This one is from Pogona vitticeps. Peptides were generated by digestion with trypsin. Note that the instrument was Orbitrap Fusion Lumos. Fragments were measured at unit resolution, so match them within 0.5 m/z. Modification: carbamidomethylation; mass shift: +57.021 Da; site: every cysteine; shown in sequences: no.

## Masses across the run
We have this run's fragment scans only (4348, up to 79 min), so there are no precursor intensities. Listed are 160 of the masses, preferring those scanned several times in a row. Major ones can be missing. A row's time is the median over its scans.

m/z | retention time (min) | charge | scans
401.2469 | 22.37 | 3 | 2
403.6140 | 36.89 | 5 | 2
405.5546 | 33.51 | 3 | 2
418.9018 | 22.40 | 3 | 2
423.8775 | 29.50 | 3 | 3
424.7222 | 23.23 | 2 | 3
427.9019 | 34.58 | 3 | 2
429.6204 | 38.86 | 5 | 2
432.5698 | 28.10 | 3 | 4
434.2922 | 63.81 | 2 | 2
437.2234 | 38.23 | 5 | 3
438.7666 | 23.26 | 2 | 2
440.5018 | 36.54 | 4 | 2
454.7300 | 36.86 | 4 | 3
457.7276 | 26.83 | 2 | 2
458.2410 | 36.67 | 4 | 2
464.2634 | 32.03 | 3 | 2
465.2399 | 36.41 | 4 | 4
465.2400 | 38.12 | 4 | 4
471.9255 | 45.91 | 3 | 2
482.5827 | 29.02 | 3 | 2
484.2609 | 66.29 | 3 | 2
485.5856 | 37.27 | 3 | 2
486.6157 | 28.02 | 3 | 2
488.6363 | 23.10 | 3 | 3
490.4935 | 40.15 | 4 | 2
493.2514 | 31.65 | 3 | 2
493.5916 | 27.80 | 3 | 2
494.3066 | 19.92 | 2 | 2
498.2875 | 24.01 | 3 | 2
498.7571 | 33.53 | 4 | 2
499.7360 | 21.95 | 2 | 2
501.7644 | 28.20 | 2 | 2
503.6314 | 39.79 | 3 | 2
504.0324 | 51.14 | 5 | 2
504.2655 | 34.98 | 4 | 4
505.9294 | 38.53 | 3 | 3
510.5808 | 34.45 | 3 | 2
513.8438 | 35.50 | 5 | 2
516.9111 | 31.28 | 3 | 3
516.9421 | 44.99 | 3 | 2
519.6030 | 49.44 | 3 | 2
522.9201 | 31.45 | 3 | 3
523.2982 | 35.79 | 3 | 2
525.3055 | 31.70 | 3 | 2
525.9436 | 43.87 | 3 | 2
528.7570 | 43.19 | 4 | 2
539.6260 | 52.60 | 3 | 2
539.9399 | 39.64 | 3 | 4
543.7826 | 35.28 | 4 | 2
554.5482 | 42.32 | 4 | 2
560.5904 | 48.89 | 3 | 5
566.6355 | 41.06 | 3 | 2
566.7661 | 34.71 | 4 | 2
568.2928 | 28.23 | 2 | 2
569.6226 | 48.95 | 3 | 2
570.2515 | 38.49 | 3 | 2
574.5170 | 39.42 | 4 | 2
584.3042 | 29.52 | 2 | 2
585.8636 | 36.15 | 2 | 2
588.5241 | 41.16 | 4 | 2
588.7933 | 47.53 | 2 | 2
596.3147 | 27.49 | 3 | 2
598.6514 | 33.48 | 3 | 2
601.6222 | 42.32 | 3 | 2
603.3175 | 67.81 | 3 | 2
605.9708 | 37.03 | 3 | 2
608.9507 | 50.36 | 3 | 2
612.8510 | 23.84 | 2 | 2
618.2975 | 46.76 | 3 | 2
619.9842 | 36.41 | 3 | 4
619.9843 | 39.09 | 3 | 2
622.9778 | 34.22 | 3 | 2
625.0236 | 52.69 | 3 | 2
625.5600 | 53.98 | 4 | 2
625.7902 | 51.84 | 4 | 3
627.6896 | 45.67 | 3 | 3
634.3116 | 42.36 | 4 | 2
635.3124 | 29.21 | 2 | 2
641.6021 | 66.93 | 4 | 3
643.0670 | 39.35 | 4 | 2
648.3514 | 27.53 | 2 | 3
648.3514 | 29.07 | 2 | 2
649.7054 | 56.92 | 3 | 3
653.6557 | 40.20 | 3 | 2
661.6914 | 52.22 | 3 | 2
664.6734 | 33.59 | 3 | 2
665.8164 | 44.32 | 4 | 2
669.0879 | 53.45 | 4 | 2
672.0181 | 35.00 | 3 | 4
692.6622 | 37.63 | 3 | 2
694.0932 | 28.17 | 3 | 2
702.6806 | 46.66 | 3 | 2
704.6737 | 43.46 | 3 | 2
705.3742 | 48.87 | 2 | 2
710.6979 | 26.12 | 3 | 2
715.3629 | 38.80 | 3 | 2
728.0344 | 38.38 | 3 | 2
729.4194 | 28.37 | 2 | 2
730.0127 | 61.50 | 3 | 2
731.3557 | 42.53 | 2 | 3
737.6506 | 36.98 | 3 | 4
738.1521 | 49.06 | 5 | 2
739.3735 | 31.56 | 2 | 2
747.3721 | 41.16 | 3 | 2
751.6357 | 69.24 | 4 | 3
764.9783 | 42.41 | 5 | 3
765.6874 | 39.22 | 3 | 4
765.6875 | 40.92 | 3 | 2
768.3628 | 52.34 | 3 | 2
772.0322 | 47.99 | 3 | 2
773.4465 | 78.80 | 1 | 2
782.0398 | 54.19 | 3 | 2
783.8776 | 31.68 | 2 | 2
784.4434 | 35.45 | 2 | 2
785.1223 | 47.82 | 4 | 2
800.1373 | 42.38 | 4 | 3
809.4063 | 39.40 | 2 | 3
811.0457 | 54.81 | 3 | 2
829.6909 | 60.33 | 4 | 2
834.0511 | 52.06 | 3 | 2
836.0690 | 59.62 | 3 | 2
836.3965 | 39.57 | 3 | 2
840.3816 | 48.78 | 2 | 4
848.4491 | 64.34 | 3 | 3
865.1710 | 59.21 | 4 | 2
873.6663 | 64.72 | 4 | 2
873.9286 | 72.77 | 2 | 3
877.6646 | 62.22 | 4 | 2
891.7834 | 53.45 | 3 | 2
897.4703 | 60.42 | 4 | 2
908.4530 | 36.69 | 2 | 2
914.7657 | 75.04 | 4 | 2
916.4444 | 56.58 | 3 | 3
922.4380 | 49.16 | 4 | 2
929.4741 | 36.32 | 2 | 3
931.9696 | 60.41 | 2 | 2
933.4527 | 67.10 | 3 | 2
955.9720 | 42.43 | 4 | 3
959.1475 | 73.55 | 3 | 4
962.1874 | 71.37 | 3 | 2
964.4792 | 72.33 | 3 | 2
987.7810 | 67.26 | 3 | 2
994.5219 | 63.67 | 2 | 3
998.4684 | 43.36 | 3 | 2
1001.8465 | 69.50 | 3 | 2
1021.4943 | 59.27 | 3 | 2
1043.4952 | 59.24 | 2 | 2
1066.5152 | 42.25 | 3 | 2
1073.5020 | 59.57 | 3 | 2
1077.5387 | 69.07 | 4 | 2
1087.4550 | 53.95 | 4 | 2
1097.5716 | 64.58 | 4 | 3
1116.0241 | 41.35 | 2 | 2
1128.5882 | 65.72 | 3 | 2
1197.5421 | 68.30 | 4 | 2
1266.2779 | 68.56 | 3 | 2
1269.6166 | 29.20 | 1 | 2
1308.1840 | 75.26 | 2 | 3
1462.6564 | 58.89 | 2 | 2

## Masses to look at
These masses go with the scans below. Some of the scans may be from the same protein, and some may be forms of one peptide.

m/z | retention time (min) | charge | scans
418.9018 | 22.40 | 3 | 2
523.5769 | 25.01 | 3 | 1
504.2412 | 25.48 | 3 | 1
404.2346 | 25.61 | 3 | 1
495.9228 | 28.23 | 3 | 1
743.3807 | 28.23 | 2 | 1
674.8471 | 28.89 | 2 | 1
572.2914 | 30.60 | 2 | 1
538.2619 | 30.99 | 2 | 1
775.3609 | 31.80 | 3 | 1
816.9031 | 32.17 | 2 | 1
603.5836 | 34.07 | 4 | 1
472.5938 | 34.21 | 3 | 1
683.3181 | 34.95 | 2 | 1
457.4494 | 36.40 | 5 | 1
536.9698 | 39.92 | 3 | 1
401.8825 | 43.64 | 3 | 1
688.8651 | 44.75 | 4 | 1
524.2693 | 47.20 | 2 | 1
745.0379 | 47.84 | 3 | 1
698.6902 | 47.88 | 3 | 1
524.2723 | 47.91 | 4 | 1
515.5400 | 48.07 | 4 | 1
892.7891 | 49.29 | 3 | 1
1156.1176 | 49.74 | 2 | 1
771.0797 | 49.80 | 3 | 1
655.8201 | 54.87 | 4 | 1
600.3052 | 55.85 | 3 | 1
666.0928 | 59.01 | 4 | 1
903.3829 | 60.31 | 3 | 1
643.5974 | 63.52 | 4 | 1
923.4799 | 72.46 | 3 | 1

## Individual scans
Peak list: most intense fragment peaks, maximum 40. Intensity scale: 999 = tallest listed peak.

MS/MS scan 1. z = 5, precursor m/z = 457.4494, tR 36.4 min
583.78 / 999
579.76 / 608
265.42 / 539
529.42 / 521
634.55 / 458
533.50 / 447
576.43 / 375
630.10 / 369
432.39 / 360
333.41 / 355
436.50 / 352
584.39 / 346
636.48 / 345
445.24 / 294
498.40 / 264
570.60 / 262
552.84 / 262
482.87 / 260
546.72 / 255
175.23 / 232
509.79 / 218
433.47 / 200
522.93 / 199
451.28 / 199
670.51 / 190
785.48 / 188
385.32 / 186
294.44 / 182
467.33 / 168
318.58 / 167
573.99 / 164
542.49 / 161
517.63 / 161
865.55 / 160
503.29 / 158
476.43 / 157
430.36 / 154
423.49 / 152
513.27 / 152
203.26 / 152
What each peak is: 333.41 is y3 +SVK | 432.39 is y4 +V | 529.42 is y5 +P | 265.42 is y5^2 | 445.24 is y13^3 | 467.33 is b4 | 476.43 is b9^2 | 583.78 is b11^2 +VD | 670.51 is b13^2 +SS | 552.84 is b16^3 +KTS
Best hit: SLHETSKPAVDSSKTSVPVSVK (90%)
Protein: Ankyrin-3 isoform X1 (ANK3, A0ABM5G0R0)

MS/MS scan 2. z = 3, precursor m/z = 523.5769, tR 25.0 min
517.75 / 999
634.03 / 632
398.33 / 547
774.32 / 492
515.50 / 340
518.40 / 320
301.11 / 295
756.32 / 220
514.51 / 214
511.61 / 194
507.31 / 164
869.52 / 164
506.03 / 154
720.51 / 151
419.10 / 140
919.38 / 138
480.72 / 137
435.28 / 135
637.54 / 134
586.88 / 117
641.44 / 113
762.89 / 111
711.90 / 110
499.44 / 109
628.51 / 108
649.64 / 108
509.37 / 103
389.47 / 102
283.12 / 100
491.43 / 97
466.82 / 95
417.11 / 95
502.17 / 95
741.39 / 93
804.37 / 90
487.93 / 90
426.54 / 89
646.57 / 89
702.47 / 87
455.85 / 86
What each peak is: 507.31 is y4 | 398.33 is y6^2 +CK | 455.85 is y7^2 +D | 491.43 is y8^2 +A | 641.44 is y11^2 +RSG | 720.51 is y13^2 +GT | 480.72 is y13^3 | 774.32 is b8 | 646.57 is b12^2 | 586.88 is b11-H2O^2 | 517.75 is precursor-H2O^3
Best hit: EGTRSGADCKQTMK (99%)
Protein: Pleiotrophin (PTN, A0A6J0TH65)

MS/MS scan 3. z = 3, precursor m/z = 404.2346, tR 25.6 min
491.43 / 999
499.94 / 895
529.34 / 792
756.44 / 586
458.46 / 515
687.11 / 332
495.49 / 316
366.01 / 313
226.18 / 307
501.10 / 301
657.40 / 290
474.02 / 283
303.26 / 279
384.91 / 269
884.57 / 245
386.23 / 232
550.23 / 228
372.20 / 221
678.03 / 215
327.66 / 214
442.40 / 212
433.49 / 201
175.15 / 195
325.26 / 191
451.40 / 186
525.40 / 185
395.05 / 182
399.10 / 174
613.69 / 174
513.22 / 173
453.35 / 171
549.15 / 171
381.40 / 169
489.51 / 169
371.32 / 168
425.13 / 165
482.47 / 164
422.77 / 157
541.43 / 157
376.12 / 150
What each peak is: 175.15 is y1 +R | 303.26 is y2 +K | 529.34 is y4 +PE | 657.40 is y5 +Q | 756.44 is y6 +V | 884.57 is y7 +Q | 491.43 is y8^2 +P | 482.47 is y8-H2O^2 | 381.40 is b7-H2O^2
Best hit: TKPQVQPEKR (95%)
Protein: Ferrochelatase (FECH, A0A6J0SJP8)

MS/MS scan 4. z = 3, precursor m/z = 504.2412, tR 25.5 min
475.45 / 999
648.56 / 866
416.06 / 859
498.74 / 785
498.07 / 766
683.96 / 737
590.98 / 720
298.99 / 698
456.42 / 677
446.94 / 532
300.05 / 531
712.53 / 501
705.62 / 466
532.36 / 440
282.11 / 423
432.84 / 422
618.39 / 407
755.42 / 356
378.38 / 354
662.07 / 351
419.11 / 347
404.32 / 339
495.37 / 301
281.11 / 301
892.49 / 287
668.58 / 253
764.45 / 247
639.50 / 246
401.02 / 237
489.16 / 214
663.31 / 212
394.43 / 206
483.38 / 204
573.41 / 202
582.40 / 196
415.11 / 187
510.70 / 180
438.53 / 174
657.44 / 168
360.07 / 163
What each peak is: 404.32 is y3 +TQR | 532.36 is y4 +K | 764.45 is y6 +TM | 892.49 is y7 +Q | 446.94 is y7^2 | 510.70 is y8^2 +K | 590.98 is y9^2 +C | 394.43 is y9^3 | 648.56 is y10^2 +D | 432.84 is y10^3 | 683.96 is y11^2 +A | 456.42 is y11^3 | 712.53 is y12^2 +G | 475.45 is y12^3 | 639.50 is y10-H2O^2
Best hit: SGADCKQTMKTQR (99%)
Protein: Pleiotrophin (PTN, A0A6J0TH65)

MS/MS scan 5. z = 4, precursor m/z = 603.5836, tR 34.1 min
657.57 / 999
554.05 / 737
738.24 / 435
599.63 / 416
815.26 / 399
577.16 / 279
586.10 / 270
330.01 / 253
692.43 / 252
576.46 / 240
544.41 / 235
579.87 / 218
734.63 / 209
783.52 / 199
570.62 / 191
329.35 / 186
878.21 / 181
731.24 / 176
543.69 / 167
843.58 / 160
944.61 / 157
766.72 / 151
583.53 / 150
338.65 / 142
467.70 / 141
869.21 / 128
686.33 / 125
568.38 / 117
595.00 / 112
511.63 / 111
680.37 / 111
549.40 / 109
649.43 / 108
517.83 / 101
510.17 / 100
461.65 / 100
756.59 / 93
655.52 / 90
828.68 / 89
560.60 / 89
Relative to scan 1, the neutral mass is about 128.09 Da heavier. Shared peaks include scan 1's b11^2. Shifted by that mass, divided by the ion's charge: that scan's b13^2 to 734.63 (b14^2 here), y4 to 560.60 (y5 here), y5 to 657.57 (y6 here), y5^2 to 329.35 (y6^2 here).
What each peak is: 560.60 is y5 | 657.57 is y6 +P | 329.35 is y6^2 | 756.59 is y7 +V | 843.58 is y8 +S | 944.61 is y9 +T | 731.24 is y14^2 | 766.72 is y15^2 +A | 511.63 is y15^3 | 815.26 is y16^2 +P | 649.43 is y19^3 +TSK | 692.43 is y20^3 +E | 568.38 is b5 | 655.52 is b6 +S | 783.52 is b7 +K | 583.53 is b11^2 | 734.63 is b14^2 +SSK | 828.68 is b16^2 +TS | 878.21 is b17^2 +V | 680.37 is b20^3 +PVS | 869.21 is b17-H2O^2
Best hit: SLHETSKPAVDSSKTSVPVSVKK (99%)
Protein: Ankyrin-3 isoform X1 (ANK3, A0ABM5G0R0)

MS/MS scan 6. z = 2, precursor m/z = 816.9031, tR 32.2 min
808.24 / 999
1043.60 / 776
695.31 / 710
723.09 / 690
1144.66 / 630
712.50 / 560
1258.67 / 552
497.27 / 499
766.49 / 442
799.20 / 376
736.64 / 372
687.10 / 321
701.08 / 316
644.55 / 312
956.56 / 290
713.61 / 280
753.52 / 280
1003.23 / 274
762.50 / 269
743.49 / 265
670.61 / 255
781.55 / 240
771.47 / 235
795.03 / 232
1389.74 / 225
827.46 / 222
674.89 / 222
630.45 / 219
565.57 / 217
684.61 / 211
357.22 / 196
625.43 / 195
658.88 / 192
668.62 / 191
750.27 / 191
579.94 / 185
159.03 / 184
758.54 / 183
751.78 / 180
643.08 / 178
What each peak is: 497.27 is y4 | 625.43 is y5 +K | 712.50 is y6 +S | 827.46 is y7 +D | 956.56 is y8 +E | 1043.60 is y9 +S | 1144.66 is y10 +T | 1258.67 is y11 +N | 723.09 is y12^2 +W | 766.49 is y13^2 +S | 1389.74 is b12 | 695.31 is b12^2 | 357.22 is b3-H2O | 808.24 is precursor-H2O^2 | 159.03 is imm(W) | 713.61 is y6 13C
Best hit: TSWNTSEDSKPRPK (99%)
Protein: Ankyrin-3 isoform X1 (ANK3, A0ABM5G0R0)

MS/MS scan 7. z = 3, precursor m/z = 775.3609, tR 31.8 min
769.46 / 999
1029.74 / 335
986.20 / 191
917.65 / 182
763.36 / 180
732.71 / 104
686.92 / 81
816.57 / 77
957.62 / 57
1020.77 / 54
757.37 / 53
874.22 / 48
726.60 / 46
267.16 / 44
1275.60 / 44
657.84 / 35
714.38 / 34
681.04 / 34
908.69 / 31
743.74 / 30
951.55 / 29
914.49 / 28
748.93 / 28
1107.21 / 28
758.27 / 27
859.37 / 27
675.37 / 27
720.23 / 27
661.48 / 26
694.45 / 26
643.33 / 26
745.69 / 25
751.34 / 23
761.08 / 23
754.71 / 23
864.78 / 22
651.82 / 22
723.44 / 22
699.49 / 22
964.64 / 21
What each peak is: 816.57 is y15^2 | 874.22 is y16^2 +D | 917.65 is y17^2 +S | 986.20 is y18^2 +H | 657.84 is y18^3 | 1029.74 is y19^2 +S | 686.92 is y19^3 | 732.71 is y20^3 +H | 267.16 is b2 +EH | 675.37 is b6-H2O | 769.46 is precursor-H2O^3
Best hit: EHSHSDMSAAKERSPEEVAAR (90%)
Protein: MICOS complex subunit MIC60 (IMMT, A0A6J0TVT4)

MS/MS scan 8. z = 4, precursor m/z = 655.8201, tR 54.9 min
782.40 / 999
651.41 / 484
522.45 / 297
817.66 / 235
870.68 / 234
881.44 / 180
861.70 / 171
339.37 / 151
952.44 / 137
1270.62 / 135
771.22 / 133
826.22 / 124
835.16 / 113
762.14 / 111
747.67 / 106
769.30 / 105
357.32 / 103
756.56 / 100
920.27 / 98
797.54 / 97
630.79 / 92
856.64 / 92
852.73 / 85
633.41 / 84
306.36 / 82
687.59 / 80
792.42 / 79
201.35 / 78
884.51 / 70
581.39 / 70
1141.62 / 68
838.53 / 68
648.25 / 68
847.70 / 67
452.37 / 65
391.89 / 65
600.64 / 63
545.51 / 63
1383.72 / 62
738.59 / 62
What each peak is: 306.36 is y2 +MR | 522.45 is y4 +SE | 651.41 is y5 +E | 782.40 is y6 +M | 391.89 is y6^2 | 881.44 is y7 +V | 952.44 is y8 +A | 357.32 is b3 +EVQ | 856.64 is b7 | 771.22 is b13^2 | 835.16 is b14^2 +Q | 870.68 is b15^2 +A | 920.27 is b16^2 +V | 633.41 is y5-H2O | 339.37 is b3-H2O | 452.37 is b4-H2O | 581.39 is b5-H2O | 838.53 is b7-H2O | 762.14 is b13-H2O^2 | 826.22 is b14-H2O^2 | 861.70 is b15-H2O^2 | 201.35 is a2
Best hit: EVQIEQEKKVEEAQAVMESEMR (90%)
Protein: MICOS complex subunit MIC60 (IMMT, A0A6J0TVT4)

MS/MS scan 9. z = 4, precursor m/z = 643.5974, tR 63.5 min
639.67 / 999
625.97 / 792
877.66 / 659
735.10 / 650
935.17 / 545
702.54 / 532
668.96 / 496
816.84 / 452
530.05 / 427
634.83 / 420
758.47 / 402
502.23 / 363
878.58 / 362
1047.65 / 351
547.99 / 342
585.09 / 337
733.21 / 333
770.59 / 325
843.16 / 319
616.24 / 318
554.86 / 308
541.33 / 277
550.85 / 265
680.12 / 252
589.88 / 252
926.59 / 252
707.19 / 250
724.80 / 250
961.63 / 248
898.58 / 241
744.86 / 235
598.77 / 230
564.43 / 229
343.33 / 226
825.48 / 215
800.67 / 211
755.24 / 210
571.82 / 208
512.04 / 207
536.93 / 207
What each peak is: 502.23 is y4 | 702.54 is y6 +SL | 1047.65 is y9 +DMV | 843.16 is y15^2 | 935.17 is y17^2 +LA | 758.47 is y21^3 | 616.24 is b12^2
Best hit: QGIAPVHLASQEGHVDMVSLLLTR (90%)
Protein: Ankyrin-3 isoform X1 (ANK3, A0ABM5G0R0)

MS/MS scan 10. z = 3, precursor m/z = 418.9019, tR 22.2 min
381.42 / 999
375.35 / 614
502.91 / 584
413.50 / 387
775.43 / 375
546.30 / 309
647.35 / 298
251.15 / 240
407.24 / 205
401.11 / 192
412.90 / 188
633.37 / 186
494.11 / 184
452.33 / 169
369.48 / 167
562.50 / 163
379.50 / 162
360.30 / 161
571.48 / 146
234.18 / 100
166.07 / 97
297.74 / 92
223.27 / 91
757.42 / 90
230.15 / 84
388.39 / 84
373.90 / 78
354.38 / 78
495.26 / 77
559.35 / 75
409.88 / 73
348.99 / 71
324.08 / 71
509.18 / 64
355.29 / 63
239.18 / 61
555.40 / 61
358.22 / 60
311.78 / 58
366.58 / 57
What each peak is: 360.30 is y3 +KGR | 546.30 is y5 +GE | 647.35 is y6 +T | 775.43 is y7 +Q | 388.39 is y7^2 | 502.91 is y9^2 +TK | 571.48 is y10^2 +H | 381.42 is y10^3 | 251.15 is b2 +LH | 757.42 is y7-H2O | 562.50 is y10-H2O^2 | 452.33 is y8^2 or a4 | 412.90 is precursor-H2O^3
Best hit: LHTKQTGEKGR (99%)
Protein: Succinate--CoA ligase [ADP-forming] subunit beta, mitochondrial (SUCLA2, A0A6J0VG28)

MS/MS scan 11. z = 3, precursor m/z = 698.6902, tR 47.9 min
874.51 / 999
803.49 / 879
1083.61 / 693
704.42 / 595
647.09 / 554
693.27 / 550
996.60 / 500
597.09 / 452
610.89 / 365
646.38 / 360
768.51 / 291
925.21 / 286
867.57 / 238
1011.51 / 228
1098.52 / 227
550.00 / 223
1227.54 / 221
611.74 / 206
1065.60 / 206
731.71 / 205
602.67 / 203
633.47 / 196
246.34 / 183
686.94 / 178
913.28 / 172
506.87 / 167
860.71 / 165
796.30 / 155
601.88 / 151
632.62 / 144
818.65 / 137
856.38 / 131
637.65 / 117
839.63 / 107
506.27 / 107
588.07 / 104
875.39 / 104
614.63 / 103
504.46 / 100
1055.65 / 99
What each peak is: 246.34 is y2 +AR | 633.47 is y5 +EEE | 704.42 is y6 +A | 803.49 is y7 +V | 874.51 is y8 +A | 1011.51 is y9 +H | 506.27 is y9^2 | 1098.52 is y10 +S | 550.00 is y10^2 | 1227.54 is y11 +E | 614.63 is y11^2 | 913.28 is y17^2 | 768.51 is b7 | 867.57 is b8 +V | 996.60 is b9 +E | 1083.61 is b10 +S | 610.89 is b11^2 +H | 646.38 is b12^2 +A | 731.71 is b14^2 +VA | 796.30 is b15^2 +E | 860.71 is b16^2 +E | 925.21 is b17^2 +E | 856.38 is y8-H2O | 1065.60 is b10-H2O | 601.88 is b11-H2O^2 | 686.94 is b13-H2O^2 | 875.39 is y8 13C
Best hit: LRGIEQAVESHAVAEEEAR (99%)
Protein: MICOS complex subunit MIC60 (IMMT, A0A6J0TVT4)

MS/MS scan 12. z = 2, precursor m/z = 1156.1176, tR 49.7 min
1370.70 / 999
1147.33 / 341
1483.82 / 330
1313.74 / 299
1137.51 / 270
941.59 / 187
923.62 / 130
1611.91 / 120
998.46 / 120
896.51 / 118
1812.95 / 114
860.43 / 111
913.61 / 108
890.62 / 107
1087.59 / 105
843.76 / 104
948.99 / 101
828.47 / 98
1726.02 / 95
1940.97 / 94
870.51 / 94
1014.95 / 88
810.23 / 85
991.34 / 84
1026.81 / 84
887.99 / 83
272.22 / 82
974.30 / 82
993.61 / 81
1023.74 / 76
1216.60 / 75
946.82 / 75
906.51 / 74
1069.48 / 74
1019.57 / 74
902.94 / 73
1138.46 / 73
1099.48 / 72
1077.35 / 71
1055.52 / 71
What each peak is: 272.22 is y2 +PR | 860.43 is y8 | 1087.59 is y11 +GGI | 1216.60 is y12 +E | 1313.74 is y13 +P | 1370.70 is y14 +G | 1483.82 is y15 +I | 1611.91 is y16 +Q | 1726.02 is y17 +N | 1812.95 is y18 +S | 1099.48 is y21^2 +KQE | 828.47 is b7 | 941.59 is b8 +I | 998.46 is b9 +G | 1940.97 is b19 | 1026.81 is y20-H2O^2 | 923.62 is b8-H2O | 913.61 is a8 | 1147.33 is precursor-H2O^2
Best hit: IKQESNQIGPEGGILSSTTVPR (99%)
Protein: Ankyrin-3 isoform X1 (ANK3, A0ABM5G0R0)

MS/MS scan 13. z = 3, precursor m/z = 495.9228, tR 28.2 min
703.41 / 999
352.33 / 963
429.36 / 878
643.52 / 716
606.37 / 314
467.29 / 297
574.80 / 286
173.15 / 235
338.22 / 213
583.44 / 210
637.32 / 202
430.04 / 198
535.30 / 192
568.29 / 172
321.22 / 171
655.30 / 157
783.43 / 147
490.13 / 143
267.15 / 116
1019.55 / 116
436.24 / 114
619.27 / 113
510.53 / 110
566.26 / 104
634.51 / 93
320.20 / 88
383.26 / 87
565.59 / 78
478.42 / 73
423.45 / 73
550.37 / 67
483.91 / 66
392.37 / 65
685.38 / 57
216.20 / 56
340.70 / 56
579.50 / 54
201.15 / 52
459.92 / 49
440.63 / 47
Compared with scan 5, this peptide measures about 925.56 Da lighter. Recurring here: that scan's b5, b6, b7 and b11^2. Shifted by that mass, divided by the ion's charge: that scan's y16^2 to 352.33 (y7^2 here), y19^3 to 340.70 (y10^3 here).
What each peak is: 321.22 is y3 +SSK | 436.24 is y4 +D | 535.30 is y5 +V | 606.37 is y6 +A | 703.41 is y7 +P | 352.33 is y7^2 | 459.92 is y9^2 +SK | 1019.55 is y10 +T | 510.53 is y10^2 | 340.70 is y10^3 | 643.52 is y12^2 +HE | 429.36 is y12^3 | 201.15 is b2 +SL | 338.22 is b3 +H | 467.29 is b4 +E | 568.29 is b5 +T | 655.30 is b6 +S | 783.43 is b7 +K | 392.37 is b7^2 | 440.63 is b8^2 +P | 583.44 is b11^2 +AVD | 216.20 is y2-H2O | 685.38 is y7-H2O | 634.51 is y12-H2O^2 | 320.20 is b3-H2O | 550.37 is b5-H2O | 637.32 is b6-H2O | 173.15 is a2 | 566.26 is y11-NH3^2 or y11-H2O^2 | 490.13 is precursor-H2O^3
Best hit: SLHETSKPAVDSSK (99%)
Protein: Ankyrin-3 isoform X1 (ANK3, A0ABM5G0R0)

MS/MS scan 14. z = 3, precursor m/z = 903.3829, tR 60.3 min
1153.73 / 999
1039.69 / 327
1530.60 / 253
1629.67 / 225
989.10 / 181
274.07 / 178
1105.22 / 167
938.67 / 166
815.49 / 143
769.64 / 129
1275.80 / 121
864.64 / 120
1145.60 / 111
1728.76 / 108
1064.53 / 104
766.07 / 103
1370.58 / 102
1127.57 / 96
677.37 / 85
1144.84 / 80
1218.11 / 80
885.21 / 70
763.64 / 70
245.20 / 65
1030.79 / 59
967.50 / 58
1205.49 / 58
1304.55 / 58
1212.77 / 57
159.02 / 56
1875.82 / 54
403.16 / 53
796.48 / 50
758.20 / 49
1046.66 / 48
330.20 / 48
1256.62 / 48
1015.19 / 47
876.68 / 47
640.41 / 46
What each peak is: 640.41 is y4 | 796.48 is y5 +R | 967.50 is y7 +GN | 1127.57 is y8 +C | 1370.58 is y10 +NE | 1530.60 is y11 +C | 766.07 is y11^2 | 1629.67 is y12 +V | 815.49 is y12^2 | 1728.76 is y13 +V | 864.64 is y13^2 | 1875.82 is y14 +F | 938.67 is y14^2 | 989.10 is y15^2 +T | 1039.69 is y16^2 +T | 1105.22 is y17^2 +M | 1153.73 is y18^2 +P | 769.64 is y18^3 | 1218.11 is y19^2 +E | 1275.80 is y20^2 +D | 274.07 is b3 +SAD | 403.16 is b4 +E | 1144.84 is y18-H2O^2 or y18-NH3^2
Best hit: SADEPMTTFVVCNECGNRWKFC (99%)
Protein: Transcription elongation factor (TCEA1, A0A6J0TX73)

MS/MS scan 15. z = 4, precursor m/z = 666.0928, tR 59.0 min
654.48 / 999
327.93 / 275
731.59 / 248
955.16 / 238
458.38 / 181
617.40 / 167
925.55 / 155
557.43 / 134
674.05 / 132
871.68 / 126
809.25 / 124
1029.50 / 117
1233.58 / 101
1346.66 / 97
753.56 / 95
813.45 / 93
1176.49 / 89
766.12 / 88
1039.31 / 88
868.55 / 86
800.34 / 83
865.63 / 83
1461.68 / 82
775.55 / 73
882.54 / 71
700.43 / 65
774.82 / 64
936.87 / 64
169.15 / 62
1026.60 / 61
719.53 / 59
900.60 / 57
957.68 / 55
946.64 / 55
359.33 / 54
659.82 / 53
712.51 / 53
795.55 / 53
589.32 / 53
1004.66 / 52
What each peak is: 359.33 is y3 +AIR | 458.38 is y4 +V | 557.43 is y5 +V | 654.48 is y6 +P | 327.93 is y6^2 | 753.56 is y7 +V | 868.55 is y8 +D | 925.55 is y9 +G | 1026.60 is y10 +T | 700.43 is b6 | 813.45 is b7 +L | 900.60 is b8 +S | 1029.50 is b9 +E | 1176.49 is b10 +F | 1233.58 is b11 +G | 617.40 is b11^2 | 1346.66 is b12 +L | 674.05 is b12^2 | 1461.68 is b13 +D | 731.59 is b13^2 | 774.82 is b14^2 +S | 955.16 is b18^2 | 1004.66 is b19^2 +V | 795.55 is b7-H2O | 882.54 is b8-H2O | 766.12 is b14-H2O^2
Best hit: KTFGHELSEFGLDSSTGDVPVVAIR (99%)
Protein: Protein disulfide-isomerase (PDIA3, A0A6J0TDZ9)

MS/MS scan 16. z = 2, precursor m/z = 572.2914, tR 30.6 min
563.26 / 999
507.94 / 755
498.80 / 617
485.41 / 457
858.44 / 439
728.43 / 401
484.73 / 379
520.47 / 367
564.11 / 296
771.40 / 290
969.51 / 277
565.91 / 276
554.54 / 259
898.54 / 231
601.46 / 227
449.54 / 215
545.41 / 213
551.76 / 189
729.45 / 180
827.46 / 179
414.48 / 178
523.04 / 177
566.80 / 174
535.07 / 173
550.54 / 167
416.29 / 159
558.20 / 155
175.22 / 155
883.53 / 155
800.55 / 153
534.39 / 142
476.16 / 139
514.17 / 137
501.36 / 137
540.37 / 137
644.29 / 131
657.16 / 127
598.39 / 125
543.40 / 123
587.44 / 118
What each peak is: 175.22 is y1 +R | 416.29 is y4 +VAA | 545.41 is y5 +E | 771.40 is y7 +PE | 858.44 is y8 +S | 507.94 is y9^2 +R | 728.43 is b6 | 827.46 is b7 +V | 414.48 is b7^2 | 898.54 is b8 +A | 969.51 is b9 +A | 485.41 is b9^2 | 563.26 is precursor-H2O^2 | 729.45 is b6 13C
Best hit: ERSPEEVAAR (99%)
Protein: MICOS complex subunit MIC60 (IMMT, A0A6J0TVT4)

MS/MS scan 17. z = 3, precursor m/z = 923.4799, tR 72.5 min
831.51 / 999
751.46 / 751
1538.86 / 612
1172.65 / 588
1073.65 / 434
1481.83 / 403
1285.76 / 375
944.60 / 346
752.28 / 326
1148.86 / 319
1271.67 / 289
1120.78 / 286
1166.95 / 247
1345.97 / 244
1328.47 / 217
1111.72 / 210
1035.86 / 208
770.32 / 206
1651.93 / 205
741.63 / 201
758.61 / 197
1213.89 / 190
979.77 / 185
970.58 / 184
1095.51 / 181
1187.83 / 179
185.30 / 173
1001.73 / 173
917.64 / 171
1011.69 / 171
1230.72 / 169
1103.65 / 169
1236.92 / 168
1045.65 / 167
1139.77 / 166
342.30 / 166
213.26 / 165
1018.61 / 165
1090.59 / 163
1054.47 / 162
What each peak is: 831.51 is y7 | 944.60 is y8 +I | 1073.65 is y9 +E | 1172.65 is y10 +V | 1285.76 is y11 +I | 1481.83 is y13 +PV | 741.63 is y13^2 | 1538.86 is y14 +G | 770.32 is y14^2 | 1651.93 is y15 +L | 1148.86 is y22^2 | 1328.47 is y25^2 +VEM | 213.26 is b2 +LV | 342.30 is b3 +E | 970.58 is b10 | 1230.72 is b12 +FL | 1139.77 is y22-H2O^2 | 185.30 is a2 | 917.64 is precursor-H2O^3
Best hit: LVEMGPSGAQFLGPVIVEIPHFGSMR (99%)
Protein: Ankyrin-3 isoform X1 (ANK3, A0ABM5G0R0)

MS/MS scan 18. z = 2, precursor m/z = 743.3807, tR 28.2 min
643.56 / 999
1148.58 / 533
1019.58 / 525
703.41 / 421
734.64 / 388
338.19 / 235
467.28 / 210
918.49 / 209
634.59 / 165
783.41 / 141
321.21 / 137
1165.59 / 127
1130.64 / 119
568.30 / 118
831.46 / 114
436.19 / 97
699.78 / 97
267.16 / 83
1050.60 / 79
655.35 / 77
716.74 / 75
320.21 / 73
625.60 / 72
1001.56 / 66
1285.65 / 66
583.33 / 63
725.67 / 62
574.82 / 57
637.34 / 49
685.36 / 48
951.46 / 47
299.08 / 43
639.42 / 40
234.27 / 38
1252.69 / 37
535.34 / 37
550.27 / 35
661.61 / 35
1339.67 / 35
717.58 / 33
Same neutral mass as scan 13, at another charge and at about the same time. Shared peaks include that scan's b7, b11^2, y3, y4, y5, y7, y10 and y12^2.
What each peak is: 234.27 is y2 +SK | 321.21 is y3 +S | 436.19 is y4 +D | 535.34 is y5 +V | 703.41 is y7 +PA | 831.46 is y8 +K | 918.49 is y9 +S | 1019.58 is y10 +T | 1148.58 is y11 +E | 1285.65 is y12 +H | 643.56 is y12^2 | 699.78 is y13^2 +L | 338.19 is b3 +SLH | 467.28 is b4 +E | 568.30 is b5 +T | 655.35 is b6 +S | 783.41 is b7 +K | 951.46 is b9 +PA | 1050.60 is b10 +V | 1165.59 is b11 +D | 583.33 is b11^2 | 1252.69 is b12 +S | 1339.67 is b13 +S | 685.36 is y7-H2O | 1001.56 is y10-H2O | 1130.64 is y11-H2O | 634.59 is y12-H2O^2 | 320.21 is b3-H2O | 550.27 is b5-H2O | 637.34 is b6-H2O | 734.64 is precursor-H2O^2
Best hit: SLHETSKPAVDSSK (99%)
Protein: Ankyrin-3 isoform X1 (ANK3, A0ABM5G0R0)

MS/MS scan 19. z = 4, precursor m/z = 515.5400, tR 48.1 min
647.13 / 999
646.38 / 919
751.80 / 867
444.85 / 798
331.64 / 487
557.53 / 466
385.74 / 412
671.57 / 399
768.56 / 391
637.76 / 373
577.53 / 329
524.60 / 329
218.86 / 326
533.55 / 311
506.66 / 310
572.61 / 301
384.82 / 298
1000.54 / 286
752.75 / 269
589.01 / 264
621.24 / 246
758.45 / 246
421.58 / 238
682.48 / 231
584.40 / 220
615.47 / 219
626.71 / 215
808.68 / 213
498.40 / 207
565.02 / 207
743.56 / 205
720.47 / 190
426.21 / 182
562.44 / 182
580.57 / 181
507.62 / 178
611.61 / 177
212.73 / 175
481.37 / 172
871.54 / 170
What each peak is: 557.53 is y5 | 671.57 is y6 +N | 768.56 is y7 +P | 384.82 is y7^2 | 506.66 is y9^2 +QD | 720.47 is b6 | 481.37 is b8^2 +KL | 589.01 is b10^2 +SQ | 646.38 is b11^2 +D | 751.80 is b13^2 +PN | 808.68 is b14^2 +I
Best hit: YKELGEKLSQDPNIIIAK (99%)
Protein: Protein disulfide-isomerase (PDIA3, A0A6J0TDZ9)

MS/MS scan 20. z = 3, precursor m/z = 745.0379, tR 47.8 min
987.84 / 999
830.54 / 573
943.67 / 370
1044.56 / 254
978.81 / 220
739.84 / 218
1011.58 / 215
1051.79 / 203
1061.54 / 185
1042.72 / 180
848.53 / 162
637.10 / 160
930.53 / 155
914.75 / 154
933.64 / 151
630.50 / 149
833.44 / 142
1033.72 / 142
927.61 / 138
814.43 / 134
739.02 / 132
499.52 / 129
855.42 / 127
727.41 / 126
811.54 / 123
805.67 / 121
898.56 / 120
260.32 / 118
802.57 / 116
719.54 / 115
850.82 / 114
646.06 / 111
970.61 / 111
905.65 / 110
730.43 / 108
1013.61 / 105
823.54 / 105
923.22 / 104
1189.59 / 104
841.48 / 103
What each peak is: 499.52 is y4 | 630.50 is y5 +M | 830.54 is y7 +SL | 943.67 is y8 +I | 987.84 is y17^2 | 1051.79 is y18^2 +Q | 260.32 is b2 +MQ | 933.64 is b8 | 1061.54 is b9 +Q | 1189.59 is b10 +Q | 646.06 is b11^2 +T | 802.57 is b14^2 +ISL | 978.81 is y17-H2O^2 | 637.10 is b11-H2O^2
Best hit: MQSSLRTEQQTISLMSHQK (99%)
Protein: Ankyrin-3 isoform X1 (ANK3, A0ABM5G0R0)

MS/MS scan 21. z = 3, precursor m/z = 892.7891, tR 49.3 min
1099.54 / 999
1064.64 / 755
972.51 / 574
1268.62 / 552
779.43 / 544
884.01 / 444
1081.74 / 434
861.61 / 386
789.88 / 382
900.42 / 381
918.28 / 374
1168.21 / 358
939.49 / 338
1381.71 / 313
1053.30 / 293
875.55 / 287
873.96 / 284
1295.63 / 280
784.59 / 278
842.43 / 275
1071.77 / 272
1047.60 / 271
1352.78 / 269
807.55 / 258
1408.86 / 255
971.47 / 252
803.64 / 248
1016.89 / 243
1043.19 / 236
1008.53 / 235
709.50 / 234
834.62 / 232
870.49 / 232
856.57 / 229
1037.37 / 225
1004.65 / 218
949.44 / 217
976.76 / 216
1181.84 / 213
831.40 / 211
What each peak is: 779.43 is y7 | 939.49 is y8 +C | 1268.62 is y11 +SQN | 1381.71 is y12 +L | 789.88 is y14^2 +PV | 900.42 is b8 | 971.47 is b9 +A | 1099.54 is b10 +Q | 1295.63 is b12 +PV | 1408.86 is b13 +L | 949.44 is b17^2
Best hit: RLEGIESDAQPVLSQNCPGLVTHR (90%)
Protein: Supervillin isoform X1 (SVIL, A0ABM5GN89)

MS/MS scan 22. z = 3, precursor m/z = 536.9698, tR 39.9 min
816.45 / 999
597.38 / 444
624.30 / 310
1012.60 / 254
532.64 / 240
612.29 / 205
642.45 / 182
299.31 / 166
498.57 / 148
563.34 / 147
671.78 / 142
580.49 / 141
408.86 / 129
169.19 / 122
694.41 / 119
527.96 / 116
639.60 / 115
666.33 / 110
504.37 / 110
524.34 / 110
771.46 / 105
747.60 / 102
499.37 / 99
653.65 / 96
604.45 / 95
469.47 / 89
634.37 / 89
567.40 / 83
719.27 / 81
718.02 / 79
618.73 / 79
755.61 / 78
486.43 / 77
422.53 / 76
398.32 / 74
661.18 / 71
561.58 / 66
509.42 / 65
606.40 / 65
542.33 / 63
What each peak is: 604.45 is y5 | 719.27 is y6 +D | 816.45 is y7 +P | 408.86 is y7^2 | 1012.60 is y9 +PV | 606.40 is y11^2 +AQ | 755.61 is y14^2 +GLQ | 504.37 is y14^3 | 398.32 is b4 | 597.38 is b6 +AQ | 299.31 is b6^2 | 694.41 is b7 +P | 718.02 is y13-H2O^2
Best hit: VGLQAQPVPDETVKK (99%)
Protein: Ankyrin-3 isoform X1 (ANK3, A0ABM5G0R0)

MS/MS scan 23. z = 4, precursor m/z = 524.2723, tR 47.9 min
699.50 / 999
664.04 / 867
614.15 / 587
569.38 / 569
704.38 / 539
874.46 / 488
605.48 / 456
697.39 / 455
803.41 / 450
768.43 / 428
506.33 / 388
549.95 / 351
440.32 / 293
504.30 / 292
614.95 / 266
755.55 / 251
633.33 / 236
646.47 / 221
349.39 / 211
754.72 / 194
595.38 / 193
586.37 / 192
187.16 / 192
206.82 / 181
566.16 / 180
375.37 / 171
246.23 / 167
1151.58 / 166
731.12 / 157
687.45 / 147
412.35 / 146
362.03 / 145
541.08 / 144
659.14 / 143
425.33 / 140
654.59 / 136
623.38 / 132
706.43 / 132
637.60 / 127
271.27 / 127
The same neutral mass as scan 11, at another charge and at about the same time. Shared peaks include scan 11's y2, y5, y6, y7, y8, y9^2, y10^2 and y11^2.
What each peak is: 246.23 is y2 +AR | 375.37 is y3 +E | 504.30 is y4 +E | 633.33 is y5 +E | 704.38 is y6 +A | 803.41 is y7 +V | 874.46 is y8 +A | 506.33 is y9^2 +H | 549.95 is y10^2 +S | 614.15 is y11^2 +E | 664.04 is y12^2 +V | 699.50 is y13^2 +A | 440.32 is b4 | 569.38 is b5 +E | 697.39 is b6 +Q | 349.39 is b6^2 | 768.43 is b7 +A | 646.47 is b12^2 | 605.48 is y11-H2O^2 | 637.60 is b12-H2O^2 | 412.35 is a4
Best hit: LRGIEQAVESHAVAEEEAR (99%)
Protein: MICOS complex subunit MIC60 (IMMT, A0A6J0TVT4)

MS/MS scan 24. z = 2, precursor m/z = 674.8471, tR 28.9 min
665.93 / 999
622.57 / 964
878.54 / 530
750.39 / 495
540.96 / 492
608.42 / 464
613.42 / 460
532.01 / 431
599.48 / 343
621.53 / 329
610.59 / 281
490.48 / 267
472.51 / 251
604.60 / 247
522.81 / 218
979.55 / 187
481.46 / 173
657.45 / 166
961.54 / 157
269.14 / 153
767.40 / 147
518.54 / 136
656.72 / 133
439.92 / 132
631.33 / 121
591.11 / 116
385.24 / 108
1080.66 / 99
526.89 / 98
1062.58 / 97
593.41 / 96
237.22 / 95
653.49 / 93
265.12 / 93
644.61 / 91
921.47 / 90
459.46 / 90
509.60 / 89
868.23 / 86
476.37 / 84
What each peak is: 269.14 is y2 +YS | 599.48 is y5 +KTT | 610.59 is y10^2 | 385.24 is b3 +EVR | 621.53 is b5 +HV | 750.39 is b6 +E | 878.54 is b7 +K | 439.92 is b7^2 | 979.55 is b8 +T | 490.48 is b8^2 | 1080.66 is b9 +T | 540.96 is b9^2 | 622.57 is b10^2 +Y | 961.54 is b8-H2O | 1062.58 is b9-H2O | 593.41 is a5 | 665.93 is precursor-H2O^2
Best hit: EVRHVEKTTYS (99%)
Protein: Ankyrin-3 isoform X1 (ANK3, A0ABM5G0R0)

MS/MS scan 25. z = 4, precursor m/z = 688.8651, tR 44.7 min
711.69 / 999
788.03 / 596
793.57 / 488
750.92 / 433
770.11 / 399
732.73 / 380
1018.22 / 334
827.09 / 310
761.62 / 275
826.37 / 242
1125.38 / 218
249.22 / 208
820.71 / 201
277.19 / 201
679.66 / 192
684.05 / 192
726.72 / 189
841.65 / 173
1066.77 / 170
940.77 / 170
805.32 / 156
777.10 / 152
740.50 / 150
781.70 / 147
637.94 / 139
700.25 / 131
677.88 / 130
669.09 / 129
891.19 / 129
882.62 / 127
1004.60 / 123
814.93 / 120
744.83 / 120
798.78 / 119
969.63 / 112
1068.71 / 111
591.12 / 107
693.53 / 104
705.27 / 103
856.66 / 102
What each peak is: 793.57 is y7 | 726.72 is y13^2 | 693.53 is y19^3 | 1125.38 is y21^2 +NG | 277.19 is b2 +YL | 750.92 is b14^2 | 770.11 is b21^3 | 677.88 is b13-H2O^2 | 249.22 is a2 | 826.37 is y23^3 or y15^2
Best hit: YLVQNGAQVEAKAKDDQTPLHISAR (90%)
Protein: Ankyrin-3 isoform X1 (ANK3, A0ABM5G0R0)

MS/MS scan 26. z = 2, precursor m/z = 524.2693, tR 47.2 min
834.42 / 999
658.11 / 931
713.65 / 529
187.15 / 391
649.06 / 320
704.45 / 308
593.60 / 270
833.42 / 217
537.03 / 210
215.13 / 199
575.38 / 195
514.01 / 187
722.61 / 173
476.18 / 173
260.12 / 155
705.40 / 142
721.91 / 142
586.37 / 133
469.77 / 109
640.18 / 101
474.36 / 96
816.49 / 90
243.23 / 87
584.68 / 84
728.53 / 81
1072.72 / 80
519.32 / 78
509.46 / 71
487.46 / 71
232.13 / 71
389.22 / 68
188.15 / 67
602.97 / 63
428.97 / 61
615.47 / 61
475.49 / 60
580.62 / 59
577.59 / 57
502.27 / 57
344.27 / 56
What each peak is: 232.13 is y2 +GR | 474.36 is y4 +LE | 575.38 is y5 +T | 704.45 is y6 +E | 833.42 is y7 +E | 816.49 is b7 | 187.15 is a2 | 215.13 is b2 or y2-NH3 | 705.40 is y6 13C
Best hit: TLEETLEGR (99%)
Protein: MICOS complex subunit MIC60 (IMMT, A0A6J0TVT4)

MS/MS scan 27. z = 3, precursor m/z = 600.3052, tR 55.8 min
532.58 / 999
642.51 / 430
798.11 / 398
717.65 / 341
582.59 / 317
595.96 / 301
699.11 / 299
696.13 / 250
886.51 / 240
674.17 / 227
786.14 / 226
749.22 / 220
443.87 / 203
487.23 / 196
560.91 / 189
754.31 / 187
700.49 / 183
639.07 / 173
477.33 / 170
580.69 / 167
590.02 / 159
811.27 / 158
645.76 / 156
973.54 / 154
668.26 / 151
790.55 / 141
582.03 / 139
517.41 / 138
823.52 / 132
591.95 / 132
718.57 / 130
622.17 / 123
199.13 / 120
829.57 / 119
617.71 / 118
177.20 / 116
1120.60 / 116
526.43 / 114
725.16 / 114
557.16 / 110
What each peak is: 886.51 is y9 | 443.87 is y9^2 | 973.54 is y10 +S | 487.23 is y10^2 | 1120.60 is y11 +F | 642.51 is y12^2 +Y | 699.11 is y13^2 +I | 749.22 is y14^2 +T | 798.11 is y15^2 +P | 177.20 is a2 | 532.58 is y15^3 or b10-H2O^2 | 560.91 is y11^2 or b11-H2O^2
Best hit: GFPTIYFSPAGSKDSPK (99%)
Protein: Protein disulfide-isomerase (PDIA3, A0A6J0TDZ9)

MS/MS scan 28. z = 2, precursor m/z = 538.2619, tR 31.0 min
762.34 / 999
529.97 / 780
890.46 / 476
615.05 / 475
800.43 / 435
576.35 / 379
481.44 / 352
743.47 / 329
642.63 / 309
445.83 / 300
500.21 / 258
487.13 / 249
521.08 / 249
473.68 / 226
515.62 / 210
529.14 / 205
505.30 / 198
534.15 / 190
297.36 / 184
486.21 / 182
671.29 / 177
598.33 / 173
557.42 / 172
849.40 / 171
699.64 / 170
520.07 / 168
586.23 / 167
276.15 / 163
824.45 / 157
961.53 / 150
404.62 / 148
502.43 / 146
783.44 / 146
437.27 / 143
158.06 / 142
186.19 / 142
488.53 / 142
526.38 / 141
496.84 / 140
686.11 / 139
What each peak is: 276.15 is y2 +KE | 576.35 is y5 +GNE | 762.34 is y6 +W | 890.46 is y7 +K | 445.83 is y7^2 | 961.53 is y8 +A | 481.44 is y8^2 | 186.19 is b2 +NA | 500.21 is b4 +KW | 557.42 is b5 +G | 671.29 is b6 +N | 800.43 is b7 +E | 297.36 is b3-NH3 | 783.44 is b7-NH3 | 158.06 is a2 | 529.14 is precursor-H2O^2
Best hit: NAKWGNEKE (99%)
Protein: Glutathione S-transferase (LOC140701302, A0ABM5G7G2)

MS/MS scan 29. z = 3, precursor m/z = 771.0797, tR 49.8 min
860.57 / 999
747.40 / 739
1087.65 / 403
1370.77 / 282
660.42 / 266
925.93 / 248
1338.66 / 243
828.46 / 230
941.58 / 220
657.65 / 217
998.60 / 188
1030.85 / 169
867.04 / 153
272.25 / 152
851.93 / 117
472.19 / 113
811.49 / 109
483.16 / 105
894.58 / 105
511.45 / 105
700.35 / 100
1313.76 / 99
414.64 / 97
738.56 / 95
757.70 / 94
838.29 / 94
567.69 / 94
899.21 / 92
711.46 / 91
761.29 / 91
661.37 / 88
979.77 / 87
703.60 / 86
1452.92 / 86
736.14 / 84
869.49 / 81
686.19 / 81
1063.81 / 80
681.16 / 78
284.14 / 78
Same neutral mass as scan 12, at another charge and at about the same time. Recurring here: scan 12's b7, b8, b9, y2, y8, y11, y13 and y14.
What each peak is: 272.25 is y2 +PR | 472.19 is y4 +TV | 660.42 is y6 +ST | 747.40 is y7 +S | 860.57 is y8 +L | 1087.65 is y11 +GGI | 1313.76 is y13 +PE | 657.65 is y13^2 | 1370.77 is y14 +G | 686.19 is y14^2 | 700.35 is b6 | 828.46 is b7 +Q | 414.64 is b7^2 | 941.58 is b8 +I | 998.60 is b9 +G | 1338.66 is b13 | 811.49 is b7-NH3 | 661.37 is y6 13C
Best hit: IKQESNQIGPEGGILSSTTVPR (99%)
Protein: Ankyrin-3 isoform X1 (ANK3, A0ABM5G0R0)

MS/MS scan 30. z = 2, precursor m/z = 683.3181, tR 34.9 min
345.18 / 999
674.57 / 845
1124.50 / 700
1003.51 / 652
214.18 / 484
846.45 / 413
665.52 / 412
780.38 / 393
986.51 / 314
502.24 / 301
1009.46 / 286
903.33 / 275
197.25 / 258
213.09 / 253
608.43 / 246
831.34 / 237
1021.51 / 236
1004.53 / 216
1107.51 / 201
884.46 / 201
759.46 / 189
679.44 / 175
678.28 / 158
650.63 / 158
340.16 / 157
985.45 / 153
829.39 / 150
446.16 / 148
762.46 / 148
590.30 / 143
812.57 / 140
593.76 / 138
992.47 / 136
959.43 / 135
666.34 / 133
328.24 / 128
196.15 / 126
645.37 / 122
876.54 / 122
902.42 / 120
What each peak is: 345.18 is y3 +PDN | 446.16 is y4 +T | 645.37 is y6 +KA | 759.46 is y7 +N | 846.45 is y8 +S | 1009.46 is y9 +Y | 1124.50 is y10 +D | 1021.51 is b9 | 829.39 is y8-NH3 | 992.47 is y9-NH3 | 1107.51 is y10-NH3 | 340.16 is b3-NH3 | 502.24 is b4-H2O | 590.30 is b5-NH3 | 831.34 is b7-H2O | 902.42 is b8-H2O | 1003.51 is b9-H2O | 214.18 is a2 | 674.57 is precursor-H2O^2
Best hit: QIDYSNKATPDN (99%)
Protein: NADH dehydrogenase [ubiquinone] 1 beta subcomplex subunit 5, mitochondrial (NDUFB5, A0A6J0U265)

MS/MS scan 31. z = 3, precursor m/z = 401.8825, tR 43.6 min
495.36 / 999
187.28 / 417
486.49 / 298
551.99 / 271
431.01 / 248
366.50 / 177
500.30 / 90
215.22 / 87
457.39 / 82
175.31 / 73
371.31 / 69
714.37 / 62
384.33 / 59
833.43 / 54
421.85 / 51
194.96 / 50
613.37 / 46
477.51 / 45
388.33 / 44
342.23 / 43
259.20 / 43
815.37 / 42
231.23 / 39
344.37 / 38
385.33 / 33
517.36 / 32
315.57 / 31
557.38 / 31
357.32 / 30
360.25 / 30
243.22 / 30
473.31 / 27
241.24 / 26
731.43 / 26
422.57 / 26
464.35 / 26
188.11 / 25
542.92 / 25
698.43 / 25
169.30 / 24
What each peak is: 175.31 is y1 +R | 388.33 is y3 +GR | 517.36 is y4 +E | 731.43 is y6 +TL | 366.50 is y6^2 | 431.01 is y7^2 +E | 495.36 is y8^2 +E | 551.99 is y9^2 +L | 215.22 is b2 +TL | 473.31 is b4 +EE | 371.31 is y3-NH3 | 500.30 is y4-NH3 | 486.49 is y8-H2O^2 | 187.28 is a2
Best hit: TLEETLEGRR (99%)
Protein: MICOS complex subunit MIC60 (IMMT, A0A6J0TVT4)

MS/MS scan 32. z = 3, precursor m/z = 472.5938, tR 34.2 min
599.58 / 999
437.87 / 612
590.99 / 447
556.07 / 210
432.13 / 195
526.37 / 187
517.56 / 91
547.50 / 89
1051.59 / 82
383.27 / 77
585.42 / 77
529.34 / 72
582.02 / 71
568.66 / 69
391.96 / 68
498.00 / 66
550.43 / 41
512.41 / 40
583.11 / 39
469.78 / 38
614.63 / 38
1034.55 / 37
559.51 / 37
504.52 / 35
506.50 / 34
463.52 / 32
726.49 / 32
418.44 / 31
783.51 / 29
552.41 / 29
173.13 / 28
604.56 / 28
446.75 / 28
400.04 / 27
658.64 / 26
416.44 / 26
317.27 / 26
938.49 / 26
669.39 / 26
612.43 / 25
What each peak is: no ion series assigned
Best hit: none found

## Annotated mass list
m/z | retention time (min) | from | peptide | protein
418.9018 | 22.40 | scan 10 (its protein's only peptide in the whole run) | LHTKQTGEKGR | SUCLA2 (rests on one peptide)
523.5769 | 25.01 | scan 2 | EGTRSGADCKQTMK | PTN
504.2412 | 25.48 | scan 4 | SGADCKQTMKTQR | PTN
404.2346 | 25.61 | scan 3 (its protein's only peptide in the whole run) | TKPQVQPEKR | FECH (rests on one peptide)
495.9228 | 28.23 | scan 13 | SLHETSKPAVDSSK | ANK3
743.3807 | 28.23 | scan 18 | SLHETSKPAVDSSK | ANK3
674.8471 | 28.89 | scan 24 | EVRHVEKTTYS | ANK3
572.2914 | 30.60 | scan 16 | ERSPEEVAAR | IMMT
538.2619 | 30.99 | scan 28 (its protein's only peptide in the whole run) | NAKWGNEKE | Glutathione S-transferase (A0ABM5G7G2) (rests on one peptide)
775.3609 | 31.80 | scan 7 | EHSHSDMSAAKERSPEEVAAR | IMMT
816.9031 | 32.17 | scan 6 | TSWNTSEDSKPRPK | ANK3
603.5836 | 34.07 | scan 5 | SLHETSKPAVDSSKTSVPVSVKK | ANK3
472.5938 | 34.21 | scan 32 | unassigned | -
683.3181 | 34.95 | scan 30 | QIDYSNKATPDN | NDUFB5
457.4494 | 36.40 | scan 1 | SLHETSKPAVDSSKTSVPVSVK | ANK3
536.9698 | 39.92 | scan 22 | VGLQAQPVPDETVKK | ANK3
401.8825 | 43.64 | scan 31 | TLEETLEGRR | IMMT
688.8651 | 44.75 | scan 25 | YLVQNGAQVEAKAKDDQTPLHISAR | ANK3
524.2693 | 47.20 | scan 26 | TLEETLEGR | IMMT
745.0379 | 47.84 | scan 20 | MQSSLRTEQQTISLMSHQK | ANK3
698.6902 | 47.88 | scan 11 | LRGIEQAVESHAVAEEEAR | IMMT
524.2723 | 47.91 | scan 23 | LRGIEQAVESHAVAEEEAR | IMMT
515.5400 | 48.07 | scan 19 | YKELGEKLSQDPNIIIAK | PDIA3
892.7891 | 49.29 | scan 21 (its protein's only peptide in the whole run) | RLEGIESDAQPVLSQNCPGLVTHR | SVIL (rests on one peptide)
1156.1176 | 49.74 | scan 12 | IKQESNQIGPEGGILSSTTVPR | ANK3
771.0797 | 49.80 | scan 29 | IKQESNQIGPEGGILSSTTVPR | ANK3
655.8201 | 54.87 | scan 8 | EVQIEQEKKVEEAQAVMESEMR | IMMT
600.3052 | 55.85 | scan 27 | GFPTIYFSPAGSKDSPK | PDIA3
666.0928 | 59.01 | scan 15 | KTFGHELSEFGLDSSTGDVPVVAIR | PDIA3
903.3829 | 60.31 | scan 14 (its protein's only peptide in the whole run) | SADEPMTTFVVCNECGNRWKFC | TCEA1 (rests on one peptide)
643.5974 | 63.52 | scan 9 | QGIAPVHLASQEGHVDMVSLLLTR | ANK3
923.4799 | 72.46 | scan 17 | LVEMGPSGAQFLGPVIVEIPHFGSMR | ANK3

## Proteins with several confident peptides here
- Scans 1, 5, 6, 9, 12, 13, 17, 18, 20, 22, 24, 25 and 29: 11 peptides of Ankyrin-3 isoform X1 (ANK3, A0ABM5G0R0). These scans cover residues 485-509, 664-687, 1047-1072, 1141-1162, 1178-1192, 4264-4319 and 4427-4437 of its 4437 residues.
- Scans 2 and 4: 2 peptides of Pleiotrophin (PTN, A0A6J0TH65). These scans cover residues 66-82 of its 165 residues.
- Scans 7, 8, 11, 16, 23, 26 and 31: 6 peptides of MICOS complex subunit MIC60 (IMMT, A0A6J0TVT4). These scans cover residues 181-201, 272-281, 455-476 and 542-560 of its 752 residues.
- Scans 15, 19 and 27: 3 peptides of Protein disulfide-isomerase (PDIA3, A0A6J0TDZ9). These scans cover residues 448-472, 559-576 and 592-608 of its 651 residues.